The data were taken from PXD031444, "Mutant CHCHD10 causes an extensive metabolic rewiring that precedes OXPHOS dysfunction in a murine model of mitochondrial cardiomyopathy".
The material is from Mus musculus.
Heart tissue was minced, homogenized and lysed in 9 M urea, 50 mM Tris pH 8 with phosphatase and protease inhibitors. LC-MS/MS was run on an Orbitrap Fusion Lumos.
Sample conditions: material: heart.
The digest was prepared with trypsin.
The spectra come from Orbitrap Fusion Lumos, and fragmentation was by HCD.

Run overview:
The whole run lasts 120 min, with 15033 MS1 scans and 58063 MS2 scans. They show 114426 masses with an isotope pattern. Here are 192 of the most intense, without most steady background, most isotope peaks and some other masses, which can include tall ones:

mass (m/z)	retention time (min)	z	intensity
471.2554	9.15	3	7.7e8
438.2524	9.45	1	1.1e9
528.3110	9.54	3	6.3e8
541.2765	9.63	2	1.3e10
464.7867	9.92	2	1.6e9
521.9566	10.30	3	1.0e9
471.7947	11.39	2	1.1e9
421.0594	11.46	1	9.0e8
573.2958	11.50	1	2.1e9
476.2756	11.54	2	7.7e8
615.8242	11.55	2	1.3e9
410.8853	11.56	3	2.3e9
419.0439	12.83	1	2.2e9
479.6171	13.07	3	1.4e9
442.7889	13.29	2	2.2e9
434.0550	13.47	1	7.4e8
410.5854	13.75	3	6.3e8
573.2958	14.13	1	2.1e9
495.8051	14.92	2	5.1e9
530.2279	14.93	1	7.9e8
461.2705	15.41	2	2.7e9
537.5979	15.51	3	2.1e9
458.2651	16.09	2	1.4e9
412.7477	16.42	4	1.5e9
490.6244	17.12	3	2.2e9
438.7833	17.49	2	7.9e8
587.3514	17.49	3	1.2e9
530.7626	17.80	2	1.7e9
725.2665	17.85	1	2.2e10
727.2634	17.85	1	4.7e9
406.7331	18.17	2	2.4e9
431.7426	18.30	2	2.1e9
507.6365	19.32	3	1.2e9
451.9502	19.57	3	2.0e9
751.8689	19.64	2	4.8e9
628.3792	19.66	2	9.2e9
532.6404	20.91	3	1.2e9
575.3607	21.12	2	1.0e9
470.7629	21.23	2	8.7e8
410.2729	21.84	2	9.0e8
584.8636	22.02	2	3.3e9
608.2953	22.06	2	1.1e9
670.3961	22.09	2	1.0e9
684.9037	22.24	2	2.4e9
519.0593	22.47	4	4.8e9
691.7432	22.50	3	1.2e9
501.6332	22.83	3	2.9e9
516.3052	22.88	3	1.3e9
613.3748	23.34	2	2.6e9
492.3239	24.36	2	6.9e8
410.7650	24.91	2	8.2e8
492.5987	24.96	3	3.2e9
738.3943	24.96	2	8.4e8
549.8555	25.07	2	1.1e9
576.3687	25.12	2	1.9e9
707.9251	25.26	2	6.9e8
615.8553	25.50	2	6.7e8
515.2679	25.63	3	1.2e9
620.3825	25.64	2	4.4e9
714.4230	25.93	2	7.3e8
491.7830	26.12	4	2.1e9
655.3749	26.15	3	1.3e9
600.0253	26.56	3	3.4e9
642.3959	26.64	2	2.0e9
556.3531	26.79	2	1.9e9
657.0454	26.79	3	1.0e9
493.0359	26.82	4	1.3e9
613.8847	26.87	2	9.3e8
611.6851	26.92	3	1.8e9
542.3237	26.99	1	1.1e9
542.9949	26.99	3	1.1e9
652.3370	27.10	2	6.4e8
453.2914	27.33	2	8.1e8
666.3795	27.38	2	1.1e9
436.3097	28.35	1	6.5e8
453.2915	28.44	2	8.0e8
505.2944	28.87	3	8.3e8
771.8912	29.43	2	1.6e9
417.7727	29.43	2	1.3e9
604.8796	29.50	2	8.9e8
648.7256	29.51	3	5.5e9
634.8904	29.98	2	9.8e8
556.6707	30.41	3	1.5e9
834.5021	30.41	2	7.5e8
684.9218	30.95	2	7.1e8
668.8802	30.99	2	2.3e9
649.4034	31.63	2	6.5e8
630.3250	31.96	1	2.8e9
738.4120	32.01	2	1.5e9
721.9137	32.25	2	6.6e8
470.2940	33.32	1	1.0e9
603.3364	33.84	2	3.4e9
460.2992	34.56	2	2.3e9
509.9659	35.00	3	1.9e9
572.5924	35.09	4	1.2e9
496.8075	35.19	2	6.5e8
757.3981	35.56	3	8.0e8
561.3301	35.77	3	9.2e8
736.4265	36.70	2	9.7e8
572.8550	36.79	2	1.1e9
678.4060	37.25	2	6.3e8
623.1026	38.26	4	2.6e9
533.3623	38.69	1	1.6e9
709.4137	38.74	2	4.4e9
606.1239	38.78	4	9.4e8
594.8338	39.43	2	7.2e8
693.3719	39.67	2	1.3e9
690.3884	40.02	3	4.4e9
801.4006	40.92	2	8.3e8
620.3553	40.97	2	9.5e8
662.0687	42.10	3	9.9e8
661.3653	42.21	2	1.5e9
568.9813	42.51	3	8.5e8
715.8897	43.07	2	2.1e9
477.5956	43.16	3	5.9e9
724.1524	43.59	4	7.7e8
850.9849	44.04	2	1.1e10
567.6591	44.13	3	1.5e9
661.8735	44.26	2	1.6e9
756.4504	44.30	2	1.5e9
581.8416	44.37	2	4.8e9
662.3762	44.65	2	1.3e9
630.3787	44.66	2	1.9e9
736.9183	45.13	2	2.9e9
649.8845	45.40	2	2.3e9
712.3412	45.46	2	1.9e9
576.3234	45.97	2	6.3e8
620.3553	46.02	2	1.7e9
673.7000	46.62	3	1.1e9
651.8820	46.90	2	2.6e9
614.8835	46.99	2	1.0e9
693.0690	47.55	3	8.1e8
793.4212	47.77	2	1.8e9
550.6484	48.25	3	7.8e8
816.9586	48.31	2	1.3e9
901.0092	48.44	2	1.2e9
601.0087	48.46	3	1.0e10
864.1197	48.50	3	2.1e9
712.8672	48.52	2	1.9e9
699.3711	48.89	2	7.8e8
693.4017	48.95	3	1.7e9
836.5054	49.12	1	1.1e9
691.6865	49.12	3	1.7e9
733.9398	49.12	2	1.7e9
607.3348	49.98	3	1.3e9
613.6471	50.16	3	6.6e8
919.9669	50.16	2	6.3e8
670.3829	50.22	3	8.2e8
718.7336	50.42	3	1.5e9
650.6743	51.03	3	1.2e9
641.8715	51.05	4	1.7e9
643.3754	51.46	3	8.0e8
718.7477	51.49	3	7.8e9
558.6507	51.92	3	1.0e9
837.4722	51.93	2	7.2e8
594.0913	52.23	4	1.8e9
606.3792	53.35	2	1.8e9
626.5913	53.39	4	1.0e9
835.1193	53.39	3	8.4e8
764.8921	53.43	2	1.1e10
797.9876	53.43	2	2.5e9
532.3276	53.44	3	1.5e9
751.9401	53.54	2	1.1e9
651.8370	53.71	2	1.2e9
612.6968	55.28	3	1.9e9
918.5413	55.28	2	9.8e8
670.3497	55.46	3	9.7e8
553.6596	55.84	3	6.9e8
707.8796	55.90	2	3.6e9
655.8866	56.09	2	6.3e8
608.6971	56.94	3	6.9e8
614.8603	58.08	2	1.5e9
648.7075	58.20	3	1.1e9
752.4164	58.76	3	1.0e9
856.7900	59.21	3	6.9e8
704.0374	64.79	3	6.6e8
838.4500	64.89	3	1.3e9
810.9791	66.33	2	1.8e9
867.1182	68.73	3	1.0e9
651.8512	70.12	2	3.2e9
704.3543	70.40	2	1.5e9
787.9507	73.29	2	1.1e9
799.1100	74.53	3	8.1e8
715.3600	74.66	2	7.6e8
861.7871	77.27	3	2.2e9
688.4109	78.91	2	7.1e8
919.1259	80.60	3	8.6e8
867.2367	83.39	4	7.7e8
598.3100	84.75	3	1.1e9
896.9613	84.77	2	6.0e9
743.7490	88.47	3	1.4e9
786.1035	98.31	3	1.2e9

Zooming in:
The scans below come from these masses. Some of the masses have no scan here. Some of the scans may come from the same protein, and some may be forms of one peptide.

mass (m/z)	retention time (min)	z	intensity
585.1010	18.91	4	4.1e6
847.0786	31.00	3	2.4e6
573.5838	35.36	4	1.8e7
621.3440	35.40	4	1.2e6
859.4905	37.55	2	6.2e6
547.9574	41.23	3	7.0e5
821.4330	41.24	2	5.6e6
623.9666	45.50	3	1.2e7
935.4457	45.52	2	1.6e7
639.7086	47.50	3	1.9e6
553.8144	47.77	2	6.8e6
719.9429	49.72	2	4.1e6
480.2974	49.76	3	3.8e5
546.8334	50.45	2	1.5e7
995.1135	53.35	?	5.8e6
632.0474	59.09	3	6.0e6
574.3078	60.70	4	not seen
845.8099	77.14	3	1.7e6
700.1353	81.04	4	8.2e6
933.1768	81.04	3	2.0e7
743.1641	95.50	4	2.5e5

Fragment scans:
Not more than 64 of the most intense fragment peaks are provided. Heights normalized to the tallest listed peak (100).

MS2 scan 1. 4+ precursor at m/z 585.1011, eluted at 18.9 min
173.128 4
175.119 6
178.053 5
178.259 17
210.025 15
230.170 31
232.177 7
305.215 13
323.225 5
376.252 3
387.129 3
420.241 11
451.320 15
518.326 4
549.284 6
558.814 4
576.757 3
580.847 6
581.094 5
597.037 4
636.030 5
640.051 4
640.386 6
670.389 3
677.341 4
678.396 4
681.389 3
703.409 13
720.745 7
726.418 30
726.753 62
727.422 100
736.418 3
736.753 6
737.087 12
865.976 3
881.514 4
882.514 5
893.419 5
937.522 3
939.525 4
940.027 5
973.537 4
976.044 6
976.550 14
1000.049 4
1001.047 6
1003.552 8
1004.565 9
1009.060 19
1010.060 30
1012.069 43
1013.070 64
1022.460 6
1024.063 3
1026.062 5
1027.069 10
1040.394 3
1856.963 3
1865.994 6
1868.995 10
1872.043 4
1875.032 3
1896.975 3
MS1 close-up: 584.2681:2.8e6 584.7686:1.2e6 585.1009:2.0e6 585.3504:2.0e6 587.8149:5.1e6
Peak labels:
y1 +K[TMTpro]	451.320
y7^3+	597.037
y8^3+ +E	640.051
b1 +[TMTpro]-D	420.241
b2 +E	549.284
b3 +Q	677.341
b5 +SE	893.419
b6 +E	1022.460
precursor-NH3^4+	580.847
whole tag	305.215
precursor-NH3^4+ M+1	581.094
y8^3+ M+1	640.386
Proposed sequence: [TMTpro]-DEQSEEK[TMTpro]K[TMTpro]K[TMTpro], good

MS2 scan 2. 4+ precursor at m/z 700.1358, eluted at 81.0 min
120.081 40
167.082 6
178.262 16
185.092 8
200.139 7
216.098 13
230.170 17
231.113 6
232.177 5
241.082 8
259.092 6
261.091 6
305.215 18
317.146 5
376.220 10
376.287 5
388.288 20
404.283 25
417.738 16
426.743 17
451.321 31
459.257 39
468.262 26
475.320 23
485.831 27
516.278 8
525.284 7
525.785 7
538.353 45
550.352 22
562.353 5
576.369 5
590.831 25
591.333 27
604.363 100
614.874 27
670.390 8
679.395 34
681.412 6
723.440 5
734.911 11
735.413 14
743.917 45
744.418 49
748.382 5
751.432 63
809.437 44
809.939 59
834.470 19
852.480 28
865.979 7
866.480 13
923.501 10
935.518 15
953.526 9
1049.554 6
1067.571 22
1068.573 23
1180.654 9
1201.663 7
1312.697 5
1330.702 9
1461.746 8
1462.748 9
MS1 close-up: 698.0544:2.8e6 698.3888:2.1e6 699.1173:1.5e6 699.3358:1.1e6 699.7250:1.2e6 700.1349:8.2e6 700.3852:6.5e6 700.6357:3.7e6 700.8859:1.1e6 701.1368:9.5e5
Peak labels:
y1 +K[TMTpro]	451.321
y2 +S	538.353
y3^2+ +K[TMTpro]	485.831
y4^2+ +E	550.352
y5^2+ +E	614.874
y6^2+ +E	679.395
y7^2+ +E	743.917
y8^2+ +M	809.437
y9^2+ +L	865.979
b1 +[TMTpro]-V	404.283
b2 +A	475.320
b3 +E	604.363
b4 +F	751.432
b5 +T	852.480
b6 +T	953.526
b7 +N	1067.571
b8 +L	1180.654
y6-H2O^2+	670.390
y7-H2O^2+	734.911
b5-H2O	834.470
b6-H2O	935.518
b7-H2O	1049.554
a1	376.287
a3	576.369
a4	723.440
int(TN)	216.098
int(EE-H2O)	241.082
int(EE)	259.092
int(ME)	261.091
int(TTN)	317.146
int(EK[TMTpro])	562.353
imm F	120.081
whole tag	305.215
y7-H2O^2+ M+1	735.413
y7^2+ M+1	744.418
y8^2+ M+1	809.939
y9^2+ M+1	866.480
b7 M+1	1068.573
Proposed sequence: [TMTpro]-VAEFTTNLMEEEEK[TMTpro]SK[TMTpro], firm

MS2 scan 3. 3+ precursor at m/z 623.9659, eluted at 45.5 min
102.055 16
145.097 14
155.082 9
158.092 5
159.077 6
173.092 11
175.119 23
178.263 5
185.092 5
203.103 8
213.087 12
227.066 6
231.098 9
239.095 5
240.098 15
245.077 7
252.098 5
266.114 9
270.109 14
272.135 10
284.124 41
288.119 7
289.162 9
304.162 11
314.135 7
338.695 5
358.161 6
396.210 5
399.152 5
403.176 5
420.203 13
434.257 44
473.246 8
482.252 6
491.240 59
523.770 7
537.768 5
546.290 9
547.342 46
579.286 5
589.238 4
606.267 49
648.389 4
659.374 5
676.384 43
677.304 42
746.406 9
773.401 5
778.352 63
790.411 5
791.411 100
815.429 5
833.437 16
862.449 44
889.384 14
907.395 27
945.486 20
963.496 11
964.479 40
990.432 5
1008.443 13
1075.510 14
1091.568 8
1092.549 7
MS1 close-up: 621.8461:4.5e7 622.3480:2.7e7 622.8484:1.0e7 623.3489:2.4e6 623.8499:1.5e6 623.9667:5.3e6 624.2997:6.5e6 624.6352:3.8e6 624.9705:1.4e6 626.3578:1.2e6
Peak labels:
y1 +R	175.119
y2 +N	289.162
y3 +M	420.203
y4 +A	491.240
y5 +D	606.267
y6 +A	677.304
y7 +T	778.352
y8 +E	907.395
y9 +T	1008.443
b1 +[TMTpro]-E	434.257
b2 +L	547.342
b3 +E	676.384
b4 +D	791.411
b5 +A	862.449
b6 +T	963.496
b7 +E	1092.549
y1-NH3	158.092
y2-NH3	272.135
y3-NH3	403.176
y5-NH3	589.238
y8-H2O	889.384
y9-H2O	990.432
b4-H2O	773.401
b6-H2O	945.486
a3	648.389
int(AT-CO)	145.097
int(AT-H2O)	155.082
int(AT)	173.092
int(TE-CO)	203.103
int(TE-H2O)	213.087
int(ED-H2O)	227.066
int(TE)	231.098
int(ED)	245.077
int(DAT-H2O)	270.109
int(DAT)	288.119
int(LED)	358.161
imm E	102.055
Proposed sequence: [TMTpro]-ELEDATETADAMNR, firm

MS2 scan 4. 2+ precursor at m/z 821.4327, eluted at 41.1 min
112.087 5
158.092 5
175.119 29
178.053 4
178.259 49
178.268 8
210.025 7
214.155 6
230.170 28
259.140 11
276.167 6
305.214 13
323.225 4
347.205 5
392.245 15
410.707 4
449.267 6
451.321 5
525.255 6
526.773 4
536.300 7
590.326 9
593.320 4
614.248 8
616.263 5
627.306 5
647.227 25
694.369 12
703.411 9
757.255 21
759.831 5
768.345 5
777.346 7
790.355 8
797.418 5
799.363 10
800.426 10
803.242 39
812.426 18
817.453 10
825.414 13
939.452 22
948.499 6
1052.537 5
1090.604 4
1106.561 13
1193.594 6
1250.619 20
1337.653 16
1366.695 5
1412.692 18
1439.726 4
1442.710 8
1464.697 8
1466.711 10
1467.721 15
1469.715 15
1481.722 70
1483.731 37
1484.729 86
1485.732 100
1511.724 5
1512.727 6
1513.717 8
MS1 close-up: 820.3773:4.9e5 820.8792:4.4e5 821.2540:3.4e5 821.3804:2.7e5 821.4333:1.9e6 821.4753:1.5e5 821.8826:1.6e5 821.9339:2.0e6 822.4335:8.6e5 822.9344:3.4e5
Peak labels:
y1 +R	175.119
y2 +T	276.167
y6	590.326
y7 +L	703.411
y8 +N	817.453
y9 +M	948.499
y11 +GT	1106.561
y12 +S	1193.594
y13 +G	1250.619
b1 +[TMTpro]-S	392.245
b2 +G	449.267
b3 +S	536.300
b4 +G	593.320
b5 +T	694.369
b6 +M	825.414
b7 +N	939.452
b8 +L	1052.537
b12	1366.695
y1-NH3	158.092
y2-NH3	259.140
y8-NH3	800.426
a6	797.418
precursor-H2O^2+	812.426
imm R-NH3	112.087
whole tag	305.214
Proposed sequence: [TMTpro]-SGSGTMNLGGSLTR, firm

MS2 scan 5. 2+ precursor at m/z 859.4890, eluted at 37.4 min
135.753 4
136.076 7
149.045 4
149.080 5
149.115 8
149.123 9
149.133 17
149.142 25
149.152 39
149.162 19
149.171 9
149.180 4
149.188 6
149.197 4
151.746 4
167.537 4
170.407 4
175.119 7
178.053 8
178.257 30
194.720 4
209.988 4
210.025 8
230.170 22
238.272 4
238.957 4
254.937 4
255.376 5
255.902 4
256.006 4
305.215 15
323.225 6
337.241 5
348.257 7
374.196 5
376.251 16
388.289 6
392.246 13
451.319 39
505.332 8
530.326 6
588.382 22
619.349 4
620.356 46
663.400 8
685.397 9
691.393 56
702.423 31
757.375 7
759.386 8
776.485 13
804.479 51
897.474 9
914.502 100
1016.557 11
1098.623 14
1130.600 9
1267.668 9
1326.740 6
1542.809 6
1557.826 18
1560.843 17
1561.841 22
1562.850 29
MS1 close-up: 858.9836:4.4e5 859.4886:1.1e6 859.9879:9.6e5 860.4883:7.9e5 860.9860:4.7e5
Peak labels:
y1 +K[TMTpro]	451.319
y2 +H	588.382
y3 +N	702.423
y5 +PD	914.502
y7 +AI	1098.623
y9 +LD	1326.740
b1 +[TMTpro]-S	392.246
b2 +L	505.332
b3 +D	620.356
b4 +A	691.393
b5 +I	804.479
b7 +PD	1016.557
b8 +N	1130.600
b9 +H	1267.668
y3-NH3	685.397
y5-NH3	897.474
a4	663.400
a5	776.485
whole tag	305.215
Proposed sequence: [TMTpro]-SLDAIPDNHK[TMTpro], firm

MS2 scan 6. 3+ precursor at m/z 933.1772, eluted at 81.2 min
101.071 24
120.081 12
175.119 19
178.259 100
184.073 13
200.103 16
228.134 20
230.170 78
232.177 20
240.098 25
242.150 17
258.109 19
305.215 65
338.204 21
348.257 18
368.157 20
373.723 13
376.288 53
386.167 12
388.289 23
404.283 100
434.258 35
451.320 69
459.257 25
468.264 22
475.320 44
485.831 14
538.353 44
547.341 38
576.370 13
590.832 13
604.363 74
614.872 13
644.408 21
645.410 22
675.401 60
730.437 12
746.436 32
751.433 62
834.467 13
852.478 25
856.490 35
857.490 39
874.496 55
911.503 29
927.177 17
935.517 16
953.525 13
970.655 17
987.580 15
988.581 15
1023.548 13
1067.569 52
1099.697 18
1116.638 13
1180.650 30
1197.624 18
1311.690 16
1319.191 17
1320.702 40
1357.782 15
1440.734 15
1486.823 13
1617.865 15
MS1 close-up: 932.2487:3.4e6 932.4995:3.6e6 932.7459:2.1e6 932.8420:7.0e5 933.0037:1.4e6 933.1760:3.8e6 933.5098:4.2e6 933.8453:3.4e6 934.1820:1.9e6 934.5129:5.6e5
Same neutral mass as scan 2, at another charge and at about the same time. The peaks in common include that scan's b5, b6, b7, b8, y1, y2, y3^2+ and y5^2+.
Peak labels:
y1 +K[TMTpro]	451.320
y2 +S	538.353
y3 +K[TMTpro]	970.655
y3^2+	485.831
y4 +E	1099.697
y5^2+ +E	614.872
y6 +E	1357.782
y7 +E	1486.823
y8 +M	1617.865
y15^2+	1197.624
b1 +[TMTpro]-V	404.283
b2 +A	475.320
b3 +E	604.363
b4 +F	751.433
b5 +T	852.478
b6 +T	953.525
b7 +N	1067.569
b8 +L	1180.650
b9 +M	1311.690
b10 +E	1440.734
b5-H2O	834.467
b6-H2O	935.517
a1	376.288
a3	576.370
precursor-H2O^3+	927.177
int(NL)	228.134
imm F	120.081
whole tag	305.215
Proposed sequence: [TMTpro]-VAEFTTNLMEEEEK[TMTpro]SK[TMTpro], firm
Likely co-fragmented peptide: [TMTpro]-ELQAQLQEQQVQVEM[Oxidation]DMSK[TMTpro]PDLTAALR/4 at m/z 931.75, with y1 175.119, b2 547.341, y6 644.408, b3 675.401, b4 746.436, y8 856.490, b5 874.496, b6 987.580

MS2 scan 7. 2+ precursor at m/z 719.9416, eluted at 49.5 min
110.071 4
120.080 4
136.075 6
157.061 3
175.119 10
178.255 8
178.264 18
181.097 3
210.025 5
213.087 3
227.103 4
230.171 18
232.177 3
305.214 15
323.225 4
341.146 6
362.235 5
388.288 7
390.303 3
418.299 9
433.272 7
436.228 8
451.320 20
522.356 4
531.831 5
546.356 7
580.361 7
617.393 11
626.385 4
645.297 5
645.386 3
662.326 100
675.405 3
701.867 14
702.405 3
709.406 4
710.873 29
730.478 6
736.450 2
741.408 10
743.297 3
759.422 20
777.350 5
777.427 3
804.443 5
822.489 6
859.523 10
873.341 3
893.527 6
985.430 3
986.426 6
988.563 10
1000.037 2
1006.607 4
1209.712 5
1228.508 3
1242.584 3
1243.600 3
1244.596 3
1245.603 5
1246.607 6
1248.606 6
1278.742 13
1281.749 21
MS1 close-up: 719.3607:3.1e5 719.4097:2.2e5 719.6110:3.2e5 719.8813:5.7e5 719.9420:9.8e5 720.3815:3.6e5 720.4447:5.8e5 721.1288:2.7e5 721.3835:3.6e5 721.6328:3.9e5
Peak labels:
y1 +K[TMTpro]	451.320
y2 +E	580.361
y3 +E	709.406
y4 +L	822.489
y5 +A	893.527
y6 +L	1006.607
b1 +[TMTpro]-G	362.235
b2 +A	433.272
b3 +L	546.356
b4 +A	617.393
b5 +L	730.478
b6 +E	859.523
b7 +E	988.563
whole tag	305.214
Proposed sequence: [TMTpro]-GALALEEK[TMTpro], firm

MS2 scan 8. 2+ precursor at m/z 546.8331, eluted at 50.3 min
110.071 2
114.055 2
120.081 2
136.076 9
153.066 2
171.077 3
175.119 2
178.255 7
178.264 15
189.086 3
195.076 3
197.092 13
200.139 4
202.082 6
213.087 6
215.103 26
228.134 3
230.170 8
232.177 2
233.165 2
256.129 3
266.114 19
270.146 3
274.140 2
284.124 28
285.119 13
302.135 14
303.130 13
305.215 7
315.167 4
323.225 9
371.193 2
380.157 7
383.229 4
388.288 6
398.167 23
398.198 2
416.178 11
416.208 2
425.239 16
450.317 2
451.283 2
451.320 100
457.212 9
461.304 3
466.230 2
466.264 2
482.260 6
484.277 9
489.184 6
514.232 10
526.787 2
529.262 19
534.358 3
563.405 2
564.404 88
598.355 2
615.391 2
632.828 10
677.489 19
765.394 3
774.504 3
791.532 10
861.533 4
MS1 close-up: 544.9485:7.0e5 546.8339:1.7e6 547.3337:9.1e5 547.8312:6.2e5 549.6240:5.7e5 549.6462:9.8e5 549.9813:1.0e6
Peak labels:
y1 +K[TMTpro]	451.320
y2 +L	564.404
y3 +L	677.489
y4 +N	791.532
b1 +[Acetyl]-A	114.055
b2 +T	215.103
b3 +S	302.135
b4 +N	416.178
b5 +L	529.262
y4-NH3	774.504
y5-NH3	861.533
b2-H2O	197.092
b3-H2O	284.124
b4-H2O	398.167
a3	274.140
int(TS-H2O)	171.077
int(TS)	189.086
int(NL-CO)	200.139
int(SN)	202.082
int(NL)	228.134
int(TSN-H2O)	285.119
int(TSN)	303.130
int(SNL)	315.167
whole tag	305.215
Proposed sequence: [Acetyl]-ATSNLLK[TMTpro], firm

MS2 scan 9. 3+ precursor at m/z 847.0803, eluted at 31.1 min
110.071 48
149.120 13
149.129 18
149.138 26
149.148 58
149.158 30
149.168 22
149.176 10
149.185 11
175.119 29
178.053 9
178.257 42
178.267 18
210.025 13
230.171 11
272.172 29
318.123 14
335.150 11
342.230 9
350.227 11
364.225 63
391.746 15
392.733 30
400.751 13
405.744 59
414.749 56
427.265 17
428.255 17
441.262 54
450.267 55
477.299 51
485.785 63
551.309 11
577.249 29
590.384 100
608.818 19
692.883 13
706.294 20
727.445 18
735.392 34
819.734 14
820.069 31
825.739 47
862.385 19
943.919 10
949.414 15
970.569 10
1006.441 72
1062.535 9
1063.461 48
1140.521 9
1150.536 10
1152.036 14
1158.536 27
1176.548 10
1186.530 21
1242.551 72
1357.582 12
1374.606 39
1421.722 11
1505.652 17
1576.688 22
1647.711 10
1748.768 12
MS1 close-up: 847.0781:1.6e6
Peak labels:
y1 +R	175.119
y2 +C[Carbamidomethyl]	335.150
y4 +NQ	577.249
y5 +E	706.294
y7 +GV	862.385
y8 +S	949.414
y9 +G	1006.441
y10 +G	1063.461
y11 +L	1176.548
b2 +[TMTpro]-TA	477.299
b3 +I	590.384
b4 +H	727.445
b4^2+	364.225
b5^2+ +T	414.749
b6^2+ +A	450.267
b7 +A	970.569
b7^2+	485.785
b8^2+ +M	551.309
b9^2+ +D	608.818
y2-NH3	318.123
y11-H2O	1158.536
y13-CH4SO	1374.606
y14-CH4SO	1505.652
y15-CH4SO	1576.688
y17-CH4SO	1748.768
b5-H2O^2+	405.744
b6-H2O^2+	441.262
precursor-CH4SO^3+	825.739
imm H	110.071
Proposed sequence: [TMTpro]-TAIHTAAMDM[Oxidation]LGGSGVENQC[Carbamidomethyl]R, good

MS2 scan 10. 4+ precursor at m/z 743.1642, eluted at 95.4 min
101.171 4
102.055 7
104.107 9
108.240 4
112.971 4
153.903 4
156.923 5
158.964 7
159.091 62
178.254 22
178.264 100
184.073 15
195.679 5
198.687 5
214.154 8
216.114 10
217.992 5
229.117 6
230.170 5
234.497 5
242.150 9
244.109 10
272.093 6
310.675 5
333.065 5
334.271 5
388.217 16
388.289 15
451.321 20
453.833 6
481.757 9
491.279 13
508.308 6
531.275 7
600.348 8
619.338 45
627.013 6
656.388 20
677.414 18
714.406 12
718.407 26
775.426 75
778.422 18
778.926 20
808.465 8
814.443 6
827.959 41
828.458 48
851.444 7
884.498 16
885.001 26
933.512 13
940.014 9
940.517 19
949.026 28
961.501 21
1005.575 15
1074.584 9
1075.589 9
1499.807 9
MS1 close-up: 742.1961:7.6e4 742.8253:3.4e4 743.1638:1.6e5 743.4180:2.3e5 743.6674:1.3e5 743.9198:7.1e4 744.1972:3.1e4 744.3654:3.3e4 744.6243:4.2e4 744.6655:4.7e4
Peak labels:
y1 +K[TMTpro]	451.321
y3 +PE	677.414
y8^2+	656.388
y10^2+ +ED	778.422
y11^2+ +V	827.959
y12^2+ +I	884.498
b2 +[TMTpro]-DA	491.279
b3 +Q	619.338
b4 +V	718.407
b5 +G	775.426
b6 +W	961.501
b7 +I	1074.584
y13-NH3^2+	940.014
a6	933.512
int(IQ-CO)	214.154
int(GW-CO)	216.114
int(VE)	229.117
int(IQ)	242.150
int(GW)	244.109
imm E	102.055
imm W	159.091
y10^2+ M+1	778.926
y11^2+ M+1	828.458
y12^2+ M+1	885.001
y13-NH3^2+ M+1	940.517
b7 M+1	1075.589
Proposed sequence: [TMTpro]-DAQVGWIQIVEDLHERVPEK[TMTpro], firm

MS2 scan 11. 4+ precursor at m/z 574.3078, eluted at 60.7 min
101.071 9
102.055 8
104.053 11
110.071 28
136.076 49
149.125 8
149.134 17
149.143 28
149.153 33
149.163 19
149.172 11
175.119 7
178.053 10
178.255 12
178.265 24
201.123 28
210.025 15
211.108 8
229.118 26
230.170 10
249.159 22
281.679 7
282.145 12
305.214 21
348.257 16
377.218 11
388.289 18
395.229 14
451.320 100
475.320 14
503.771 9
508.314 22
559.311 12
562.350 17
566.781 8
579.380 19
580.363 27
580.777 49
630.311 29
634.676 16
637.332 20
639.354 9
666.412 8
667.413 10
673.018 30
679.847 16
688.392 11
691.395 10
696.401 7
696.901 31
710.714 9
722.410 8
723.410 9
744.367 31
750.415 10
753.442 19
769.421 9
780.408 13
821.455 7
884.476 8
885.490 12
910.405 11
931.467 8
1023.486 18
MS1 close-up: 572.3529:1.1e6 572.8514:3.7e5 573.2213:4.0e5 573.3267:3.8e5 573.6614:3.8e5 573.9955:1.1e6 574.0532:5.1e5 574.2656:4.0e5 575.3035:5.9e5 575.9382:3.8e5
Peak labels:
y1 +K[TMTpro]	451.320
y2 +E	580.363
b5	910.405
b6 +I	1023.486
b7^2+ +H	580.777
b8^2+ +V	630.311
b9^2+ +V	679.847
b10^2+ +E	744.367
y2-H2O	562.350
y2-H2O^2+	281.679
y3-NH3	691.395
imm Q	101.071
imm E	102.055
imm H	110.071
whole tag	305.214
Proposed sequence: [TMTpro]-GC[Carbamidomethyl]WDSIHVVEVQEK[TMTpro], firm

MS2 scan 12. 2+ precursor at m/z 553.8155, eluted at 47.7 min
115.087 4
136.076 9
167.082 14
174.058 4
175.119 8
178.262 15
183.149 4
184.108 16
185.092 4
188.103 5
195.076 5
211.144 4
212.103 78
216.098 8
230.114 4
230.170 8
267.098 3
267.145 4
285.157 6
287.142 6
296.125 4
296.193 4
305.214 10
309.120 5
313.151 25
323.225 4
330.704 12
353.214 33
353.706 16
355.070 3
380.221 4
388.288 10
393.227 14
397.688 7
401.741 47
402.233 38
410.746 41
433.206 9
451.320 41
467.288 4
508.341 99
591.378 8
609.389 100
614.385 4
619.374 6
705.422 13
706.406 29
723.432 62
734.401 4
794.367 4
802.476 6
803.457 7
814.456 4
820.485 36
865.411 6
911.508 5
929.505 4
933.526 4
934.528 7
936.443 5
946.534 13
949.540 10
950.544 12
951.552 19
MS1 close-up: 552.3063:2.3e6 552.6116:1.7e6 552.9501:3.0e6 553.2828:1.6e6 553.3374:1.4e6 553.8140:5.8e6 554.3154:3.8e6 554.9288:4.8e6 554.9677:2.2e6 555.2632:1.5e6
Peak labels:
y1 +K[TMTpro]	451.320
y2 +G	508.341
y3 +T	609.389
y4 +N	723.432
y5 +P	820.485
y5^2+	410.746
y6^2+ +L	467.288
b1 +[Acetyl]-M	174.058
b2 +L	287.142
y3-H2O	591.378
y4-H2O	705.422
y4-NH3	706.406
y4-H2O^2+	353.214
y4-NH3^2+	353.706
y5-H2O	802.476
y5-NH3	803.457
y5-H2O^2+	401.741
y5-NH3^2+	402.233
int(LP-CO)	183.149
int(PN-CO)	184.108
int(NT-CO)	188.103
int(LP)	211.144
int(PN)	212.103
int(NT)	216.098
int(PNT)	313.151
whole tag	305.214
Proposed sequence: [Acetyl]-MLPNTGK[TMTpro], firm

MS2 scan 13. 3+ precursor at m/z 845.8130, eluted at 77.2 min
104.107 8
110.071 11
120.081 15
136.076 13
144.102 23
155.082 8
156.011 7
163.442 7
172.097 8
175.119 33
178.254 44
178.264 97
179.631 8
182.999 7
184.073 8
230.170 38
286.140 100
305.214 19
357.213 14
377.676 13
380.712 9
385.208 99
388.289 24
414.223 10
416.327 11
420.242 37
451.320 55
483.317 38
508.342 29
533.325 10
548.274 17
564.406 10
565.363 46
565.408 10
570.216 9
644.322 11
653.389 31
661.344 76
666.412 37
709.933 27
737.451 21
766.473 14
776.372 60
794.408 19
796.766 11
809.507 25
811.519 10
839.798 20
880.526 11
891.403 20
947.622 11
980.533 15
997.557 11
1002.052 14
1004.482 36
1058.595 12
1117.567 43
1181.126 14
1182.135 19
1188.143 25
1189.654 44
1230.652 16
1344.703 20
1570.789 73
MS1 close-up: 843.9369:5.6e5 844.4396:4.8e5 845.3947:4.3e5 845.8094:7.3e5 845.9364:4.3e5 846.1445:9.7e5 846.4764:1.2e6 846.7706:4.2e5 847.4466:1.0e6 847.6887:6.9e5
Peak labels:
y1 +R	175.119
y5	661.344
y6 +D	776.372
y7 +D	891.403
y8 +L	1004.482
y9 +L	1117.567
y10 +I	1230.652
y11 +N	1344.703
y13 +PE	1570.789
y14^2+ +K[TMTpro]	1002.052
y15^2+ +L	1058.595
b1 +[TMTpro]-D	420.242
b2 +L	533.325
b3^2+ +K[TMTpro]	483.317
b6^2+ +PEN	653.389
b7^2+ +I	709.933
b8^2+ +L	766.473
b10^2+ +LD	880.526
y5-NH3	644.322
b3-H2O	947.622
precursor-H2O^3+	839.798
whole tag	305.214
Proposed sequence: [TMTpro]-DLK[TMTpro]PENILLDDNMQIR, firm

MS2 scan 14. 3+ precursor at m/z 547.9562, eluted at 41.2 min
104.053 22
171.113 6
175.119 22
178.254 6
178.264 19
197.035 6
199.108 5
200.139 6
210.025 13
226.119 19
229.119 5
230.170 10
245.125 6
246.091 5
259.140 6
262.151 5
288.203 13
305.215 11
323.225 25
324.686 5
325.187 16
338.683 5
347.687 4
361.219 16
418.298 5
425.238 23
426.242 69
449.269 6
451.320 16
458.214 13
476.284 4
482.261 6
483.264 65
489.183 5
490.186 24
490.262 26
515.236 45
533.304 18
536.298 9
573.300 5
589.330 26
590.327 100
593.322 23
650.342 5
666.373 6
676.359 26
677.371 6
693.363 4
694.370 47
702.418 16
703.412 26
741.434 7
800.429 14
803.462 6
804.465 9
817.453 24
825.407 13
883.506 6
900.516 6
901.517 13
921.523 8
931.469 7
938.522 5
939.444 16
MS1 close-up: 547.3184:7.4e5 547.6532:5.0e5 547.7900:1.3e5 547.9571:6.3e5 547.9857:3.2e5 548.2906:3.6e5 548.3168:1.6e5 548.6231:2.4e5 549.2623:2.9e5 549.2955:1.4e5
Same neutral mass as scan 4, at another charge and at about the same time. Shared peaks include scan 4's b4, b5, b6, b7, y1, y6, y7 and y8.
Peak labels:
y1 +R	175.119
y4 +SLT	476.284
y5 +G	533.304
y6 +G	590.327
y7 +L	703.412
y8 +N	817.453
b2 +[TMTpro]-SG	449.269
b3 +S	536.298
b4 +G	593.322
b5 +T	694.370
b6 +M	825.407
b7 +N	939.444
y2-NH3	259.140
y6-NH3	573.300
y8-NH3	800.429
y9-NH3	931.469
b5-H2O	676.359
a5	666.373
imm M	104.053
whole tag	305.215
Proposed sequence: [TMTpro]-SGSGTMNLGGSLTR, firm

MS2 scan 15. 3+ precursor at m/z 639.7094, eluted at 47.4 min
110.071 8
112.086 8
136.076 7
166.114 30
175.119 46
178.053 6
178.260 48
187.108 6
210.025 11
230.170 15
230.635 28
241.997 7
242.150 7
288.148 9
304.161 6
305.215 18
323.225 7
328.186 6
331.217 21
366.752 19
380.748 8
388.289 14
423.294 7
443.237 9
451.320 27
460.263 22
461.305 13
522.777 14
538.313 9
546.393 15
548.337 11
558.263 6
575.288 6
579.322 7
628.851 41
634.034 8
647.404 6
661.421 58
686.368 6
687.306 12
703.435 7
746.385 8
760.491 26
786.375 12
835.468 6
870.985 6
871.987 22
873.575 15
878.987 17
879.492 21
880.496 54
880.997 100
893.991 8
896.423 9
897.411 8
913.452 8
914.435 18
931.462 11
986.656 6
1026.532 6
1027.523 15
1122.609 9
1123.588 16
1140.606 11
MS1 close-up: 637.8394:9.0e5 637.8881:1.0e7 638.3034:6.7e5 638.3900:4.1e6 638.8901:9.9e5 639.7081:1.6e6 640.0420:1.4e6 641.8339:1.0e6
Peak labels:
y1 +R	175.119
y2 +R	331.217
y2^2+	166.114
y3 +E	460.263
y3^2+	230.635
y4 +D	575.288
y4^2+	288.148
y7 +QVE	931.462
y8^2+ +L	522.777
y9^2+ +L	579.322
y10^2+ +V	628.851
y11^2+ +D	686.368
b2 +LK[TMTpro]	546.393
b3 +D	661.421
b4 +V	760.491
b4^2+	380.748
b5 +L	873.575
b6 +L	986.656
y3-NH3	443.237
y4-NH3	558.263
y5-NH3	687.306
y6-NH3	786.375
y7-H2O	913.452
y7-NH3	914.435
y8-H2O	1026.532
y8-NH3	1027.523
y9-NH3	1140.606
precursor-NH3^3+	634.034
int(LQ)	242.150
int(DVL)	328.186
int(K[TMTpro]D)	548.337
int(K[TMTpro]DV)	647.404
imm R-NH3	112.086
whole tag	305.215
Proposed sequence: LK[TMTpro]DVLLQVEDERR, firm

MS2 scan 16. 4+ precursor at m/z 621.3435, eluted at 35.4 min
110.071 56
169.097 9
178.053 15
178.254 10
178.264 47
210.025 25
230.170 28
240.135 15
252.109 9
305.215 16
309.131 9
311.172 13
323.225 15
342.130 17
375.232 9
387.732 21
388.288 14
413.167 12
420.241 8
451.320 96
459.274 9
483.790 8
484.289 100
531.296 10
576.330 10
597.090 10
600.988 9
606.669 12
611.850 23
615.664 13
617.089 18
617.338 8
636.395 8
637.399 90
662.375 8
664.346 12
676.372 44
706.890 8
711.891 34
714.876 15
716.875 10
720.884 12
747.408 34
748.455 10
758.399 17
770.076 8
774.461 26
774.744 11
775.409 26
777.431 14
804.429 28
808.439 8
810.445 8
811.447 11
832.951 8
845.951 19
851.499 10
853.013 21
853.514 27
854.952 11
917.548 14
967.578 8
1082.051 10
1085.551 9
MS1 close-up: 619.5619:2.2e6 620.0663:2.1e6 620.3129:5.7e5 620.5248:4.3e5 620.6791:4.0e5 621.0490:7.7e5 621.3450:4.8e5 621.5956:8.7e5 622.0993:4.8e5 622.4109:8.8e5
Peak labels:
y1 +K[TMTpro]	451.320
y2 +W	637.399
y3 +H	774.461
y3^2+	387.732
y11^2+	758.399
b1 +[TMTpro]-D	420.241
b3 +K[TMTpro]D	967.578
b3^2+	484.289
b5^2+ +PS	576.330
b6^2+ +A	611.850
b7^2+ +E	676.372
b8^2+ +A	711.891
b9^2+ +A	747.408
b10^2+ +N	804.429
b11^2+ +T	854.952
b11-H2O^2+	845.951
precursor-NH3^4+	617.089
imm H	110.071
whole tag	305.215
precursor-NH3^4+ M+1	617.338
Proposed sequence: [TMTpro]-DK[TMTpro]DPSAEAANTHWK[TMTpro], firm

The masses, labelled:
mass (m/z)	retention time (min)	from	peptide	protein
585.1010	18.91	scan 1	[TMTpro]-DEQSEEK[TMTpro]K[TMTpro]K[TMTpro]	Myh9
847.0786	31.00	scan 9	[TMTpro]-TAIHTAAMDM[Oxidation]LGGSGVENQC[Carbamidomethyl]R	Hsdl2
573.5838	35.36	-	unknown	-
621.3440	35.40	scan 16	[TMTpro]-DK[TMTpro]DPSAEAANTHWK[TMTpro]	Rab3gap2
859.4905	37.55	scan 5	[TMTpro]-SLDAIPDNHK[TMTpro]	Capzb
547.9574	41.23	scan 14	[TMTpro]-SGSGTMNLGGSLTR	Capzb
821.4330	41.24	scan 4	[TMTpro]-SGSGTMNLGGSLTR	Capzb
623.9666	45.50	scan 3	[TMTpro]-ELEDATETADAMNR	Myh9
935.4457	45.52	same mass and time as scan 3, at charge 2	[TMTpro]-ELEDATETADAMNR	Myh9
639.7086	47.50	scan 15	LK[TMTpro]DVLLQVEDERR	Myh9
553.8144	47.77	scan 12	[Acetyl]-MLPNTGK[TMTpro]	Hsdl2
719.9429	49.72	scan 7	[TMTpro]-GALALEEK[TMTpro]	Myh9
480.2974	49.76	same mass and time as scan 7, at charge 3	[TMTpro]-GALALEEK[TMTpro]	Myh9
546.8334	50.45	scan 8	[Acetyl]-ATSNLLK[TMTpro]	Cul5
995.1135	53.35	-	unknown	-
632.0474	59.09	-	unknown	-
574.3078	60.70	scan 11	[TMTpro]-GC[Carbamidomethyl]WDSIHVVEVQEK[TMTpro]	Capzb
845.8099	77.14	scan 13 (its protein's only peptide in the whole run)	[TMTpro]-DLK[TMTpro]PENILLDDNMQIR	Phkg2 (rests on one peptide)
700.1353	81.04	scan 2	[TMTpro]-VAEFTTNLMEEEEK[TMTpro]SK[TMTpro]	Myh9
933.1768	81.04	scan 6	[TMTpro]-VAEFTTNLMEEEEK[TMTpro]SK[TMTpro]	Myh9
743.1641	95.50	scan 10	[TMTpro]-DAQVGWIQIVEDLHERVPEK[TMTpro]	Rab3gap2

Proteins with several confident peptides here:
- Scans 1, 2, 3, 6, 7 and 15: 5 peptides of Myosin-9 (Myh9, Q8VDD5). These scans cover residues 1001-1016, 1577-1585, 1717-1724, 1844-1856 and 1899-1912 of its 1960 residues.
- Scans 4, 5, 11 and 14: 3 peptides of F-actin-capping protein subunit beta (Capzb, P47757). These scans cover residues 146-159, 182-195 and 245-254 of its 277 residues.
- Scans 9 and 12: 2 peptides of Hydroxysteroid dehydrogenase-like protein 2 (Hsdl2, Q2TPA8). These scans cover residues 1-7 and 199-219 of its 490 residues.
- Scans 10 and 16: 2 peptides of Rab3 GTPase-activating protein non-catalytic subunit (Rab3gap2, Q8BMG7). These scans cover residues 425-444 and 1210-1223 of its 1366 residues.